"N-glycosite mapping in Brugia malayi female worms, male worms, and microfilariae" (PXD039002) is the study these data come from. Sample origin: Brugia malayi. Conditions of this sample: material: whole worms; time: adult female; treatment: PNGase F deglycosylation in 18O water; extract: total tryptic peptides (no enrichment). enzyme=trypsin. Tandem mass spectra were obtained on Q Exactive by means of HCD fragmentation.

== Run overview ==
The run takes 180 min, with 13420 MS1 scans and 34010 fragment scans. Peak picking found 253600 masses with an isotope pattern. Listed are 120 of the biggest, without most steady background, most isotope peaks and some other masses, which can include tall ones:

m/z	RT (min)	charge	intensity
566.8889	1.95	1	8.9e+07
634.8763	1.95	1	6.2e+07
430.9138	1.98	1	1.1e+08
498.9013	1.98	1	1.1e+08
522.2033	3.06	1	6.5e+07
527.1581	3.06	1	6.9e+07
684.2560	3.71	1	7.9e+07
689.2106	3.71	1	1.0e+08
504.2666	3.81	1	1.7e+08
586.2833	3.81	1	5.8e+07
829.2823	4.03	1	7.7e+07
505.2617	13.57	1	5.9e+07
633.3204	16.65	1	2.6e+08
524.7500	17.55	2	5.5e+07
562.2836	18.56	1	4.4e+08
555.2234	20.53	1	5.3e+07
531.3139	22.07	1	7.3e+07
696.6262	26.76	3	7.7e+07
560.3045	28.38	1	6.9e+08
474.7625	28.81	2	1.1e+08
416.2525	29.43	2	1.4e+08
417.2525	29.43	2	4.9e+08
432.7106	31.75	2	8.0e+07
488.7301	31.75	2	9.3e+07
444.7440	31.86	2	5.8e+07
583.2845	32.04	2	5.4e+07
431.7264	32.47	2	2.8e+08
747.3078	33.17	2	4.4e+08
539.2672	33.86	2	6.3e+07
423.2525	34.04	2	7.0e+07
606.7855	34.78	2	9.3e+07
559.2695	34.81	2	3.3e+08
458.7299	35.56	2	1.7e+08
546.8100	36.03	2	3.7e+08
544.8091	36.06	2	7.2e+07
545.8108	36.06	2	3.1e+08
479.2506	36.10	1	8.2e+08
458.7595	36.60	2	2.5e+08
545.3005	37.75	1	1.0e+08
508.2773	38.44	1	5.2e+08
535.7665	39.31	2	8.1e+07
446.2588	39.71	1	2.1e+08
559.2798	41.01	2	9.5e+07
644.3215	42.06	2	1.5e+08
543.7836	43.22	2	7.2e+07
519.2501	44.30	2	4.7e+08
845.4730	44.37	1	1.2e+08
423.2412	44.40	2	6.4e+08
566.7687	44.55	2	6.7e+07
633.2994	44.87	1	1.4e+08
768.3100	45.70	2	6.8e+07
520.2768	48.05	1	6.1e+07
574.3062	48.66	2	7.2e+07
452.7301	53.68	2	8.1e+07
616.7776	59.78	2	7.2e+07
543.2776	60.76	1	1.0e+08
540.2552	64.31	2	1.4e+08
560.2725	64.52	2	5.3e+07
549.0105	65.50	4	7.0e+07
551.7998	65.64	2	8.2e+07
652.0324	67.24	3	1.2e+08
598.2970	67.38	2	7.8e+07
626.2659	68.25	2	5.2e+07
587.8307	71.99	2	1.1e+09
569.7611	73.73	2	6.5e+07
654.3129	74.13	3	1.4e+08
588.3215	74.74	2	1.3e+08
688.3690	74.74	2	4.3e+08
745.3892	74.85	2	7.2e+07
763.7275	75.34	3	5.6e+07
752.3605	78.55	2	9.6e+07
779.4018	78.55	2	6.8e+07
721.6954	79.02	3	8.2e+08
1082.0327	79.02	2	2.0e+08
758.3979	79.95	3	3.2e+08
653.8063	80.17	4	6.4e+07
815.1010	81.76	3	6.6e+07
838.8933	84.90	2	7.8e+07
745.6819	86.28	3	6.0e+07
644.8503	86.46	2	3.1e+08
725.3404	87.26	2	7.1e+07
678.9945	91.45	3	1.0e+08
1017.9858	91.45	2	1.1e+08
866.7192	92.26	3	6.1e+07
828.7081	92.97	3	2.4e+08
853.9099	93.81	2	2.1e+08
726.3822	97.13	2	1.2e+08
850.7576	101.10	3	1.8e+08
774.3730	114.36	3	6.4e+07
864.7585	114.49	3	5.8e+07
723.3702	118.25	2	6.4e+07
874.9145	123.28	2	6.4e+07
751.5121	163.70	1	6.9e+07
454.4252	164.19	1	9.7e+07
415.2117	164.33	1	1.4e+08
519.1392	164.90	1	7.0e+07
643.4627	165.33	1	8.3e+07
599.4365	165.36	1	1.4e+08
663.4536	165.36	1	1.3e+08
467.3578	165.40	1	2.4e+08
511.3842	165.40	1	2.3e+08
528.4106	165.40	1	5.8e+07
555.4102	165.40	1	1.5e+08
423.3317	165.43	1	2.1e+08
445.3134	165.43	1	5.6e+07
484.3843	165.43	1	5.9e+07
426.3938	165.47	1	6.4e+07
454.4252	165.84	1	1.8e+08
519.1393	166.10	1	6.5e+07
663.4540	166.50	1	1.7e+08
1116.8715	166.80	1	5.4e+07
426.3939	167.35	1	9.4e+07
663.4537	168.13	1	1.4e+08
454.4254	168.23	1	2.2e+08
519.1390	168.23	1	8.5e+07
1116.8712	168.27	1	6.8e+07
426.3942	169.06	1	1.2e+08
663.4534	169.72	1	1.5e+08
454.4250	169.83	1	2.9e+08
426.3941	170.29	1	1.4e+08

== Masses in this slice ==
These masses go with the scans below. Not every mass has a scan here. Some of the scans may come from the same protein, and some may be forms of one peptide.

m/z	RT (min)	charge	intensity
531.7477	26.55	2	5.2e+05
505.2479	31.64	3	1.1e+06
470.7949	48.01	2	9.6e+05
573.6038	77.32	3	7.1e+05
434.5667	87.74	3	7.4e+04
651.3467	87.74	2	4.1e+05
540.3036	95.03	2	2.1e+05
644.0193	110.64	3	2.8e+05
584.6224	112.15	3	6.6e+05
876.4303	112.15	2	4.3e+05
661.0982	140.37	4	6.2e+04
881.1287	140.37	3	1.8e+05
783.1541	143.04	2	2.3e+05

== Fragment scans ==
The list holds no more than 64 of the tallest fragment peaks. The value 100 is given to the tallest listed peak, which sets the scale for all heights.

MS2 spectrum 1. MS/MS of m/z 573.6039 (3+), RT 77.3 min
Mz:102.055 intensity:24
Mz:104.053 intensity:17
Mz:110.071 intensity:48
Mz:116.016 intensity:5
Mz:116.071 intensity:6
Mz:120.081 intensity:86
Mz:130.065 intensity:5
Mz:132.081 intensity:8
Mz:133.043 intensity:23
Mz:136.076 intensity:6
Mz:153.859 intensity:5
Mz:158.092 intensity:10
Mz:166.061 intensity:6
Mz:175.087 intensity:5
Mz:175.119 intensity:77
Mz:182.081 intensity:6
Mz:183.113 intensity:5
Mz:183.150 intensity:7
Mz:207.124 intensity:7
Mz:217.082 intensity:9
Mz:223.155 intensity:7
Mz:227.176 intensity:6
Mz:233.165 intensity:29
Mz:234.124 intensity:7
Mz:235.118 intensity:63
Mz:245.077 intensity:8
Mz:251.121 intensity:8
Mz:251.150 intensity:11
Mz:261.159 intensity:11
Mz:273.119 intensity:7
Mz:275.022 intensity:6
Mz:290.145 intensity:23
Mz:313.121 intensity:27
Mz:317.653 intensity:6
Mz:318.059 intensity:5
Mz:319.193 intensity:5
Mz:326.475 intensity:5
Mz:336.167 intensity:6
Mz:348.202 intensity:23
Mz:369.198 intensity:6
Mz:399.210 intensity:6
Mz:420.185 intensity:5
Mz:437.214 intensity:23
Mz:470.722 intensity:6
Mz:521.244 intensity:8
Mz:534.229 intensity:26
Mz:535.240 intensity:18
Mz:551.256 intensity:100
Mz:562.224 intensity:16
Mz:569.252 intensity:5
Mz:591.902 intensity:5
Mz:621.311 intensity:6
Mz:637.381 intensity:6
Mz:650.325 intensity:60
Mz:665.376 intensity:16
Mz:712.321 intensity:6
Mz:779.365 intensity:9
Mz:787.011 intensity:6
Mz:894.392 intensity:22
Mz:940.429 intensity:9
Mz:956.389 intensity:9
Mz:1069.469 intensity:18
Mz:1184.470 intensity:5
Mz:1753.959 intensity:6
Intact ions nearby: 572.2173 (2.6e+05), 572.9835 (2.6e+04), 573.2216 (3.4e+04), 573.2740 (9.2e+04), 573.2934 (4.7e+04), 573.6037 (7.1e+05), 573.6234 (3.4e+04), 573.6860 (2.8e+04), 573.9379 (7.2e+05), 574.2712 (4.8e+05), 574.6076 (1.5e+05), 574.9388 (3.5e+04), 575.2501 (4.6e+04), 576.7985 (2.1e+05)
Putative peptide: IPHLGFC(cam)DEVNFDR 99%
Marked peaks:
ion	m/z
imm. E	102.055
imm. H	110.071
imm. F	120.081
imm. C(cam)	133.043
y1-NH3	158.092
y1	175.119
a2	183.150
internal-PH-CO	207.124
internal-DE-CO	217.082
internal-HL-CO	223.155
internal-PH	235.118
internal-DE	245.077
internal-HL	251.150
y2-NH3	273.119
y2	290.145
b3	348.202
y3-NH3	420.185
y3	437.214
b8++	470.722
y4-NH3	534.229
b9++	535.240
y4	551.256
a6	637.381
y5	650.325
b6	665.376
internal-PHLGFC(cam)	712.321
y6	779.365
y7	894.392
b8	940.429
b9	1069.469
y9-NH3	1184.470

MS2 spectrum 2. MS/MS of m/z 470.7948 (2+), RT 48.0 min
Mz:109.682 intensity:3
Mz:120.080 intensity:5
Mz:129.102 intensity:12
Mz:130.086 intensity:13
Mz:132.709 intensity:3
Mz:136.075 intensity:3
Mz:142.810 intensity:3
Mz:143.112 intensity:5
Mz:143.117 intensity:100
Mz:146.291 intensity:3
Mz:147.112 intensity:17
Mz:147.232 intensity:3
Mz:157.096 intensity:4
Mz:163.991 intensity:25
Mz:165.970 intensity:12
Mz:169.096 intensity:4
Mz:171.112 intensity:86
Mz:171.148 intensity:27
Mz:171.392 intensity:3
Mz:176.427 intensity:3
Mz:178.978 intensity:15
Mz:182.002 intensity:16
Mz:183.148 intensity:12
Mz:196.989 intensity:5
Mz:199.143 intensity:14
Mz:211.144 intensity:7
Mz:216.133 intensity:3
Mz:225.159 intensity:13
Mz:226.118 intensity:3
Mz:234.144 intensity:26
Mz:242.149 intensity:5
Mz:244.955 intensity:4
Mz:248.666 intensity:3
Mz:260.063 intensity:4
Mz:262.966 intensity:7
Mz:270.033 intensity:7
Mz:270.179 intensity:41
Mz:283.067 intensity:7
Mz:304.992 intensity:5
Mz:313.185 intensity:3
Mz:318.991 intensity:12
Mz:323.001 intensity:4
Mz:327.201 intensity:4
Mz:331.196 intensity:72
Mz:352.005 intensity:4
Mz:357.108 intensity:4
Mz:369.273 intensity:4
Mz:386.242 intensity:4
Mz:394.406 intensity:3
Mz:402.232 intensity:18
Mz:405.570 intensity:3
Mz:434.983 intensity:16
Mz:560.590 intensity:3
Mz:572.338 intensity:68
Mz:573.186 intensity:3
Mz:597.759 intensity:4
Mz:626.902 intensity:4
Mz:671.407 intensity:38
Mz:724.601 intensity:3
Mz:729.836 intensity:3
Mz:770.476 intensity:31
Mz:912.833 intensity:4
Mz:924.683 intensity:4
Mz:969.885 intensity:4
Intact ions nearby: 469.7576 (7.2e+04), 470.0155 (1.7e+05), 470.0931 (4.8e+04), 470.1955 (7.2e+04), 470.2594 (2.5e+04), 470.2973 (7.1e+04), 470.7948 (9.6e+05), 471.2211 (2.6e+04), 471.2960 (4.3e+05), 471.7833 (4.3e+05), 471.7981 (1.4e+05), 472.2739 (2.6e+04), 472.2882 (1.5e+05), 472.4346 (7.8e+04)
Putative peptide: AVVVGLAPSK 99%
Marked peaks:
ion	m/z
y1-H2O	129.102
y1-NH3	130.086
a2	143.117
y1	147.112
internal-VG	157.096
internal-AP	169.096
b2	171.112
internal-VV-CO	171.148
internal-VV	199.143
y2-H2O	216.133
y2	234.144
internal-GLA	242.149
b3	270.179
y3-H2O	313.185
y7-H2O++	327.201
y3	331.196
y4	402.232
y6	572.338
y7	671.407
y8	770.476

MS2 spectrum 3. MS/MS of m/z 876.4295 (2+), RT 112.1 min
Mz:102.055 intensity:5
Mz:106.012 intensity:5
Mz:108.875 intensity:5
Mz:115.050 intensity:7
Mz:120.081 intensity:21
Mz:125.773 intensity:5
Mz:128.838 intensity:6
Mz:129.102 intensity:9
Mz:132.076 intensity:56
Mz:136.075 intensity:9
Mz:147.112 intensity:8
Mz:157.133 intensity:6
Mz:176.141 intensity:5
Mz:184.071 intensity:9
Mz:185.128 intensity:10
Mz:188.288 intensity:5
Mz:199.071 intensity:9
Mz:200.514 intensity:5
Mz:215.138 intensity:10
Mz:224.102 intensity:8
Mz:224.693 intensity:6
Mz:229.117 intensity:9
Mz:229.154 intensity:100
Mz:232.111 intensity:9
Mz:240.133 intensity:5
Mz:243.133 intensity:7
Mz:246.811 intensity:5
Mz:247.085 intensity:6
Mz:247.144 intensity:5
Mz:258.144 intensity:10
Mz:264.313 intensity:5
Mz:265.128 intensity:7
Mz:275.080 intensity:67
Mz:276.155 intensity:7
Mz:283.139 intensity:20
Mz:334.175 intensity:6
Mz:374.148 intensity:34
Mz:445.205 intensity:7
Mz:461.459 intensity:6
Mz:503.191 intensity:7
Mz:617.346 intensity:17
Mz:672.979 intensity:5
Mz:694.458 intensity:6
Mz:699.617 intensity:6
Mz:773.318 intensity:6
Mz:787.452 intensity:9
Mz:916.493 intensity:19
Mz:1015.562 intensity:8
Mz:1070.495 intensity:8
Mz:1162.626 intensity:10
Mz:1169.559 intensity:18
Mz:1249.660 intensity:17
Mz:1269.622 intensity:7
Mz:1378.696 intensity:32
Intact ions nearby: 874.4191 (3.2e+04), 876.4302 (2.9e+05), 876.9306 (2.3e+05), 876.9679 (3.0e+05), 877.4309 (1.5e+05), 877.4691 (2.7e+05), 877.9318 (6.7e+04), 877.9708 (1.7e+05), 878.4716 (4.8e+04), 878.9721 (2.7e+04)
Putative peptide: NC(cam)VESFVEAVDLIEK 99%
Marked peaks:
ion	m/z
imm. E	102.055
imm. F	120.081
y1-H2O	129.102
y1	147.112
a2	247.085
y2-H2O	258.144
b2	275.080
y2	276.155
internal-SFV	334.175
b3	374.148
b4	503.191
y5	617.346
y7	787.452
y8	916.493
y9	1015.562
y10	1162.626
y11	1249.660
y12	1378.696

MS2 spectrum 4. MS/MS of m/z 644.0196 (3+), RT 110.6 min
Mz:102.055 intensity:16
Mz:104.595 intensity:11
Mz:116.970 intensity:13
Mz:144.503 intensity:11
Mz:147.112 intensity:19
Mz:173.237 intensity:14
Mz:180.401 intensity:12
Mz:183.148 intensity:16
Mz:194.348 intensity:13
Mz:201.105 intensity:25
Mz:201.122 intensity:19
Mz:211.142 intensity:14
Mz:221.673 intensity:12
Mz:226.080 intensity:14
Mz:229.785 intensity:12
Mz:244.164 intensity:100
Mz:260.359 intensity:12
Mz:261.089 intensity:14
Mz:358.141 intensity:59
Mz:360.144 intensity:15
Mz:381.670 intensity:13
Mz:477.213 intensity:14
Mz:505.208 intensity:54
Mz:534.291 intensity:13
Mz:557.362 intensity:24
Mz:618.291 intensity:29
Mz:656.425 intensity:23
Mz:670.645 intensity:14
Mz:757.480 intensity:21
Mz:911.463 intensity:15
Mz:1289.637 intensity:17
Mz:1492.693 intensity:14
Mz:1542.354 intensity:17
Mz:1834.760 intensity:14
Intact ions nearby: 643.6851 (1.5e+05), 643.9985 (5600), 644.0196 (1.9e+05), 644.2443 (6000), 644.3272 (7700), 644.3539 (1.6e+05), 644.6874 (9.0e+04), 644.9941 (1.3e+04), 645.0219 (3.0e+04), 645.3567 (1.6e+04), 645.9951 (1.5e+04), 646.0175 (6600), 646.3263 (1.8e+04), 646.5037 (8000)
Putative peptide: IPMEFPLTNETVLSIPK at M+1 90%
Marked peaks:
ion	m/z
imm. E	102.055
y1	147.112
a2	183.148
b2	211.142
y2	244.164
internal-PME	358.141
internal-PMEF	505.208
y5	557.362
b5	618.291
y6	656.425
y7	757.480
b8-H2O	911.463

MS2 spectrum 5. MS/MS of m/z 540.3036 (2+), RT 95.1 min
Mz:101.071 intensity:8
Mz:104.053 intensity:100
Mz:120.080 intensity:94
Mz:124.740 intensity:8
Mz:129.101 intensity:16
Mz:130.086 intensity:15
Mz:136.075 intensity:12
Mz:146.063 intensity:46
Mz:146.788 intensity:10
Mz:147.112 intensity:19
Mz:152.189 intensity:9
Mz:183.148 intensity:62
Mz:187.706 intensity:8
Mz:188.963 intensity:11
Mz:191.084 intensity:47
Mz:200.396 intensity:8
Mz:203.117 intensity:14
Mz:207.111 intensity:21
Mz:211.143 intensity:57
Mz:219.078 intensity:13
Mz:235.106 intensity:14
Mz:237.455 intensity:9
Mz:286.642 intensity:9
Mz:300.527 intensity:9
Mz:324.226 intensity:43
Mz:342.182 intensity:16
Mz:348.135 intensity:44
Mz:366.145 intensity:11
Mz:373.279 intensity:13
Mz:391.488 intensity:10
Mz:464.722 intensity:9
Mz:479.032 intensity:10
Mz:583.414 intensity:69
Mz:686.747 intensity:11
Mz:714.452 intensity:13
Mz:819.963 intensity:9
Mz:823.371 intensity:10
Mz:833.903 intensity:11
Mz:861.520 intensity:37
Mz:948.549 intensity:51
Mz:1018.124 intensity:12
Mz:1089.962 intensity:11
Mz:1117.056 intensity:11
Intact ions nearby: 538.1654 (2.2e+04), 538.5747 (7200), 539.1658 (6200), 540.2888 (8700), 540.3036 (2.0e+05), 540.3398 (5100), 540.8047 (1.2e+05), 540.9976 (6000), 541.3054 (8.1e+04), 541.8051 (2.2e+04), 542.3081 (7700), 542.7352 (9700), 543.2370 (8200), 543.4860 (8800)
Putative peptide: MSFMPIIIK 99%
Marked peaks:
ion	m/z
imm. M	104.053
imm. F	120.080
y1-H2O	129.101
y1-NH3	130.086
y1	147.112
internal-PI-CO	183.148
a2	191.084
internal-SF-CO	207.111
internal-PI	211.143
b2	219.078
internal-SF	235.106
internal-PII	324.226
internal-MPI	342.182
b3-H2O	348.135
b3	366.145
y3	373.279
y5	583.414
y6	714.452
y7	861.520
y8	948.549

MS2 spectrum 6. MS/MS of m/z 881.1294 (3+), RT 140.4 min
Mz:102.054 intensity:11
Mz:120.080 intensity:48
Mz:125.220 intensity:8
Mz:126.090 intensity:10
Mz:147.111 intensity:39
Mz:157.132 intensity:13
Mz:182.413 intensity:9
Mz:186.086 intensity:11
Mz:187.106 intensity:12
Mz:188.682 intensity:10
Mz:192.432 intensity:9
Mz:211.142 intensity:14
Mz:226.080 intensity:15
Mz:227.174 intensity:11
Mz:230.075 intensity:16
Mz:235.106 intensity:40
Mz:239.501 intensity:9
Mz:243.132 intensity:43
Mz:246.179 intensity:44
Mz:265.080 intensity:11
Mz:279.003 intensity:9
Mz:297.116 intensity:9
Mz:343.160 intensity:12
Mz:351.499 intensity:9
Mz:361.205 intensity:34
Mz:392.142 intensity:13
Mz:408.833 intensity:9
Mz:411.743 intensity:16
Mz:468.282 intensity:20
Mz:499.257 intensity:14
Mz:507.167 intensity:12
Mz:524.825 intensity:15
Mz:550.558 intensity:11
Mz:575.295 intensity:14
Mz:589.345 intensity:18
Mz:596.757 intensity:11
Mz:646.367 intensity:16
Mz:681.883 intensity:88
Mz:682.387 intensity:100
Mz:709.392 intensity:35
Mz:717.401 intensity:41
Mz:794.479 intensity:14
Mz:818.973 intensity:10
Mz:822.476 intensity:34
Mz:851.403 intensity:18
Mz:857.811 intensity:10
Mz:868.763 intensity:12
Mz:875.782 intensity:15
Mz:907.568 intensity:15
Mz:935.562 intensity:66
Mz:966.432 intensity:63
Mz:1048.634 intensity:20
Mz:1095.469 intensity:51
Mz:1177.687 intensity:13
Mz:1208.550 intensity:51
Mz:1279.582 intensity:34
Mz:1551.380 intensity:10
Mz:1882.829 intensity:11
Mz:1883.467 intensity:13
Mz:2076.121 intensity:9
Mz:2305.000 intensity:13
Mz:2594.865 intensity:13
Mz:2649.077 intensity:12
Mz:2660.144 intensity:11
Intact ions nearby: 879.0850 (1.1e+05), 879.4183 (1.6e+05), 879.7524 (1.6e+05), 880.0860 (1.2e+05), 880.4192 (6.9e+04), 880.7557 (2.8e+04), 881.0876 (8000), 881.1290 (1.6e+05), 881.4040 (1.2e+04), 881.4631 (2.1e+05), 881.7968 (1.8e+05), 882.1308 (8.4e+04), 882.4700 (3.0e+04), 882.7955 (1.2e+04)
Putative peptide: DNLRPLLLLENAALEDFEDVDVK 99%
Marked peaks:
ion	m/z
imm. E	102.054
imm. F	120.080
y1	147.111
internal-NA	186.086
internal-PL	211.142
internal-LL	227.174
b2	230.075
internal-LE	243.132
y2	246.179
b3	343.160
y3	361.205
internal-EDF	392.142
b7++	411.743
b8++	468.282
b4	499.257
internal-DFED	507.167
b9++	524.825
y5	575.295
b10++	589.345
b11++	646.367
b12++	681.883
b12++ isotope	682.387
b6	709.392
b13++	717.401
a7	794.479
b7	822.476
y7	851.403
a8	907.568
b8	935.562
y8	966.432
b9	1048.634
y9	1095.469
b10	1177.687
y10	1208.550
y11	1279.582

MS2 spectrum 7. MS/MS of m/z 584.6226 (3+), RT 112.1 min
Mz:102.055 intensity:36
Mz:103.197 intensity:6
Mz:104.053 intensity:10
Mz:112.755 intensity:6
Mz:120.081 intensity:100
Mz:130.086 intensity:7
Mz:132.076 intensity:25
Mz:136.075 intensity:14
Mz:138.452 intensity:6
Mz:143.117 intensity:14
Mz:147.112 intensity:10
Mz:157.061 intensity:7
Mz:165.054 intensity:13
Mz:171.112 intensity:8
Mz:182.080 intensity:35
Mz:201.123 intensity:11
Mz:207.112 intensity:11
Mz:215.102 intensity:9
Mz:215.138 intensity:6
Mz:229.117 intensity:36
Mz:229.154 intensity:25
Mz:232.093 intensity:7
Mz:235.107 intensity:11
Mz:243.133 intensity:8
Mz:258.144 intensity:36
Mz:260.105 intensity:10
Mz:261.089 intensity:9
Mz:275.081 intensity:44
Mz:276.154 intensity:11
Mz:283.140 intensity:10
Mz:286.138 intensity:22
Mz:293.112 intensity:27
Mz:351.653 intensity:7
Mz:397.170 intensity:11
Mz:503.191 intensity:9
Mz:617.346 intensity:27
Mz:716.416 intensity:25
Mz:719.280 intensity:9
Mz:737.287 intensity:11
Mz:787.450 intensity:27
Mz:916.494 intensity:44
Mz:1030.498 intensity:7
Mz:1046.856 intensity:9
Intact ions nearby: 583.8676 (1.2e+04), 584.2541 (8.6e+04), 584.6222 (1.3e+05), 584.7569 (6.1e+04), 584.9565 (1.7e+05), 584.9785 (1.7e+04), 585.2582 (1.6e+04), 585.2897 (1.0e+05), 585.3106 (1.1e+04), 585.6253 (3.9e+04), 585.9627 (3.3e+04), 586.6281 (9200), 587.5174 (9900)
The same neutral mass as scan 3, in a different charge state and at about the same time. Shared peaks include scan 3's b2, b4, y1, y2, y5, y7 and y8.
Putative peptide: NC(cam)VESFVEAVDLIEK 99%
Marked peaks:
ion	m/z
imm. E	102.055
imm. F	120.081
y1-NH3	130.086
internal-AV-CO	143.117
y1	147.112
internal-AV	171.112
internal-VE-CO	201.123
internal-SF-CO	207.112
internal-VD	215.102
internal-IE-CO	215.138
internal-VE	229.117
internal-SF	235.107
internal-IE	243.133
y2-H2O	258.144
internal-C(cam)V	260.105
b2	275.081
y2	276.154
internal-AVD	286.138
b4	503.191
y5	617.346
y6	716.416
b6-H2O	719.280
b6	737.287
y7	787.450
y8	916.494

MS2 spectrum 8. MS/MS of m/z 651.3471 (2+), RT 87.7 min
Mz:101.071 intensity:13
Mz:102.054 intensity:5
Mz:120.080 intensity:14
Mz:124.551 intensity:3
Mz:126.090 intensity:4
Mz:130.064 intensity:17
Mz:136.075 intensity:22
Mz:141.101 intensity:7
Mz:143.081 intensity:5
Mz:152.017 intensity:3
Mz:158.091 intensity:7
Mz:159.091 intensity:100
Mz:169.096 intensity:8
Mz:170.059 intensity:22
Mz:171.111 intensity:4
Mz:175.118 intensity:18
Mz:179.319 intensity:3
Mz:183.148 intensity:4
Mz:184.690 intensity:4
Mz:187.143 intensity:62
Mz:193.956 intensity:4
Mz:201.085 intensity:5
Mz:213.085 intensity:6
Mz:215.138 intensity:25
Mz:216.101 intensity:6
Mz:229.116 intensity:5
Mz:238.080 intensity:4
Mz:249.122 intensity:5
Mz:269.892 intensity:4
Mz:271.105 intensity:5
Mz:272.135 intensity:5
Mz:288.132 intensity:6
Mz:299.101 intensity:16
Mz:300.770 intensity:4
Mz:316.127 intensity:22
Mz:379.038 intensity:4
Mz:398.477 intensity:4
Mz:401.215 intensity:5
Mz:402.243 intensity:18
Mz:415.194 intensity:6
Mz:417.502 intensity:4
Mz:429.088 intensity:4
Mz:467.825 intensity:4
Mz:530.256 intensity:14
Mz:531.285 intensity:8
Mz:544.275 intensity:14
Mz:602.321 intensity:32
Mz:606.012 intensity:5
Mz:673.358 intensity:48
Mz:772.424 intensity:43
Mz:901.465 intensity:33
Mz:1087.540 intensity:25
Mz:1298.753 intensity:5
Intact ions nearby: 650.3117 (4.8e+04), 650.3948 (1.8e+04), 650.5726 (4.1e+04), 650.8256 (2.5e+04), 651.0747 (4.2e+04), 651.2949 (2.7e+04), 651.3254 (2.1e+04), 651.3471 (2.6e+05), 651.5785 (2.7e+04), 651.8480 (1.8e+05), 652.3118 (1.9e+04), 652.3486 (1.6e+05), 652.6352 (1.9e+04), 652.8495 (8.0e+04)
Putative peptide: TLWEVAAELNR 99%
Marked peaks:
ion	m/z
imm. E	102.054
internal-AA	143.081
y1-NH3	158.091
imm. W	159.091
internal-VA	171.111
y1	175.118
a2	187.143
internal-AE	201.085
b2	215.138
internal-EV	229.116
y2-NH3	272.135
internal-WE-CO	288.132
internal-WE	316.127
b3	401.215
y3	402.243
internal-WEV	415.194
b4	530.256
y4	531.285
y9++	544.275
y5	602.321
y6	673.358
y7	772.424
y8	901.465
y9	1087.540

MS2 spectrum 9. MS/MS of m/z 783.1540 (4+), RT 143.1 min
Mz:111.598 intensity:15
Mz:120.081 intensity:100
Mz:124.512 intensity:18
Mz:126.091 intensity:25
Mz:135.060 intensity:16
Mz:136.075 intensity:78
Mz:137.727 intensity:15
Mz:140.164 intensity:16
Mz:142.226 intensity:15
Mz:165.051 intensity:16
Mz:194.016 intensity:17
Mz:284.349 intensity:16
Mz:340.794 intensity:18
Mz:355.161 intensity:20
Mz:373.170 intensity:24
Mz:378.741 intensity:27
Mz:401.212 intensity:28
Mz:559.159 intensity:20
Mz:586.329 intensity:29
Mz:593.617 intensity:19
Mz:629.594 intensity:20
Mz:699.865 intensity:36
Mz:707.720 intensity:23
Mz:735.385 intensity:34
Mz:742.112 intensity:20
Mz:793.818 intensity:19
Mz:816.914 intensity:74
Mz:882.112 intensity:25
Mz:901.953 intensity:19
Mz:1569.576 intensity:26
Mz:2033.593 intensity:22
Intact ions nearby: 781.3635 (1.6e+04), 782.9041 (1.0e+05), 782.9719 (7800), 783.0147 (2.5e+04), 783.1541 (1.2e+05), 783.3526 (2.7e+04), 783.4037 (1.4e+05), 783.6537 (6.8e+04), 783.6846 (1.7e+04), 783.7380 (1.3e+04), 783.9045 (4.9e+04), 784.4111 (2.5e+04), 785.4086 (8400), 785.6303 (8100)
Putative peptide: DGLSLGPGPFIEALEYAADVNSQVVGKPER at M+1 60%
Marked peaks:
ion	m/z
imm. F	120.081
imm. Y	136.075
b4-H2O	355.161
b4	373.170
y3	401.212
y5	586.329
y13++	699.865
y14++	735.385
y15++	816.914

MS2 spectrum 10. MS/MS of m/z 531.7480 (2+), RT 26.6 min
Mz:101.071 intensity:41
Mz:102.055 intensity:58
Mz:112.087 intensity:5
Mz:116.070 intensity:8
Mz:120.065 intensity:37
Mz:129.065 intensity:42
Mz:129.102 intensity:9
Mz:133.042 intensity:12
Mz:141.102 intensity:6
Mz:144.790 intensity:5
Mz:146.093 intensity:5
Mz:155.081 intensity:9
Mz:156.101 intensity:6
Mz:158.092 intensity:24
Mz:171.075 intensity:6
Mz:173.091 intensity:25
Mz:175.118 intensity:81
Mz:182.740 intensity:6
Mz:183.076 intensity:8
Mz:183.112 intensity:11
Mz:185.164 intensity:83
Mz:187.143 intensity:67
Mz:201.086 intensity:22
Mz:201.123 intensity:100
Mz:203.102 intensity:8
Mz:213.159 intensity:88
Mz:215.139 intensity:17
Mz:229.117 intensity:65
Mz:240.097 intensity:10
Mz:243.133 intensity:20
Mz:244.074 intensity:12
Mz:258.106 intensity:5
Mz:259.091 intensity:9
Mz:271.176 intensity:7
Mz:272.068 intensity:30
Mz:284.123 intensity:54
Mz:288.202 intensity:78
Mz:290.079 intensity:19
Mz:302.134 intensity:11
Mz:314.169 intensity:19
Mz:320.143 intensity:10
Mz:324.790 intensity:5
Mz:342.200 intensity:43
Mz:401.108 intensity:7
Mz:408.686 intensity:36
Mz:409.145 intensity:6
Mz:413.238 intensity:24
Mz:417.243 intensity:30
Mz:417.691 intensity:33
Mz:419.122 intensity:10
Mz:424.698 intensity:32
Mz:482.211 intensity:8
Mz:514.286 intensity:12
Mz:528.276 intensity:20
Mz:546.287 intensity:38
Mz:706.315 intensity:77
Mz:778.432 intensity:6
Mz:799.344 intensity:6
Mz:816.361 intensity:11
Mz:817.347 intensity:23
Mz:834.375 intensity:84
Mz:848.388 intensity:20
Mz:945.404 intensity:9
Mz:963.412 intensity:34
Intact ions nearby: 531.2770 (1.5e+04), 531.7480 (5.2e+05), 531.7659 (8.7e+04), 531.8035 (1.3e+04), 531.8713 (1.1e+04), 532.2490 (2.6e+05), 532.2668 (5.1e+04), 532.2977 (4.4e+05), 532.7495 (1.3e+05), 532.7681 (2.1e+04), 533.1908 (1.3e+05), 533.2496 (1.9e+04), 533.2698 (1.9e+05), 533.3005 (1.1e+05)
Putative peptide: VEQC(cam)EELR 99%
Marked peaks:
ion	m/z
imm. Q	101.071
imm. E	102.055
imm. R-NH3	112.087
imm. C(cam)	133.042
y1-NH3	158.092
y1	175.118
a2	201.123
internal-EL-CO	215.139
b2	229.117
internal-EQ-H2O	240.097
internal-EL	243.133
internal-EQ	258.106
internal-EE	259.091
y2-NH3	271.176
internal-C(cam)E-H2O	272.068
y2	288.202
internal-C(cam)E	290.079
internal-C(cam)EE-H2O	401.108
y6-H2O++	408.686
y3	417.243
y6++	417.691
internal-C(cam)EE	419.122
y7++	482.211
y4-H2O	528.276
y4	546.287
y5	706.315
y6-H2O	816.361
y6-NH3	817.347
y6	834.375
y7-H2O	945.404
y7	963.412

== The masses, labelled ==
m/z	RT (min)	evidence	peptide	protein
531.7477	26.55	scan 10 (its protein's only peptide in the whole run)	VEQC(cam)EELR	Bm3968, isoform b (A0A158PZD5) (rests on one peptide)
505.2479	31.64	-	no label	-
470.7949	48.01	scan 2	AVVVGLAPSK	Haloacid dehalogenase-like hydrolase domain-containing protein 2 (A0A0H5S4Y8)
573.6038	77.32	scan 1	IPHLGFC(cam)DEVNFDR	bma-dbt-1
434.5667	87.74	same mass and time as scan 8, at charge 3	TLWEVAAELNR	bma-dbt-1
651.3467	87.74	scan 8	TLWEVAAELNR	bma-dbt-1
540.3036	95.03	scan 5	MSFMPIIIK	bma-dbt-1
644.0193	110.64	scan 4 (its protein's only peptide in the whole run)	IPMEFPLTNETVLSIPK at M+1	Bm3968, isoform b (A0A158PZD5) (rests on one peptide)
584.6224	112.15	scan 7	NC(cam)VESFVEAVDLIEK	Haloacid dehalogenase-like hydrolase domain-containing protein 2 (A0A0H5S4Y8)
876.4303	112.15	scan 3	NC(cam)VESFVEAVDLIEK	Haloacid dehalogenase-like hydrolase domain-containing protein 2 (A0A0H5S4Y8)
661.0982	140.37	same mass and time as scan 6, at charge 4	DNLRPLLLLENAALEDFEDVDVK	Haloacid dehalogenase-like hydrolase domain-containing protein 2 (A0A0H5S4Y8)
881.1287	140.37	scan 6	DNLRPLLLLENAALEDFEDVDVK	Haloacid dehalogenase-like hydrolase domain-containing protein 2 (A0A0H5S4Y8)
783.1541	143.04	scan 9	DGLSLGPGPFIEALEYAADVNSQVVGKPER at M+1 (uncertain)	Haloacid dehalogenase-like hydrolase domain-containing protein 2 (A0A0H5S4Y8), if the peptide is right

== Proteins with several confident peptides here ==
- Scans 1, 5 and 8: 3 peptides of Dihydrolipoamide acetyltransferase component of pyruvate dehydrogenase complex (bma-dbt-1, A0A158Q1K0). These scans cover residues 228-241, 260-268 and 321-331 of its 437 residues.
- Scans 2, 3, 6 and 7: 3 peptides of Haloacid dehalogenase-like hydrolase domain-containing protein 2 (Bm4901, A0A0H5S4Y8). These scans cover residues 86-108, 112-121 and 244-258 of its 262 residues. Scan 9 may belong here too.
- Scans 4 and 10: 2 peptides of Bm3968, isoform b (Bm3968, A0A158PZD5). These scans cover residues 197-204 and 250-266 of its 377 residues.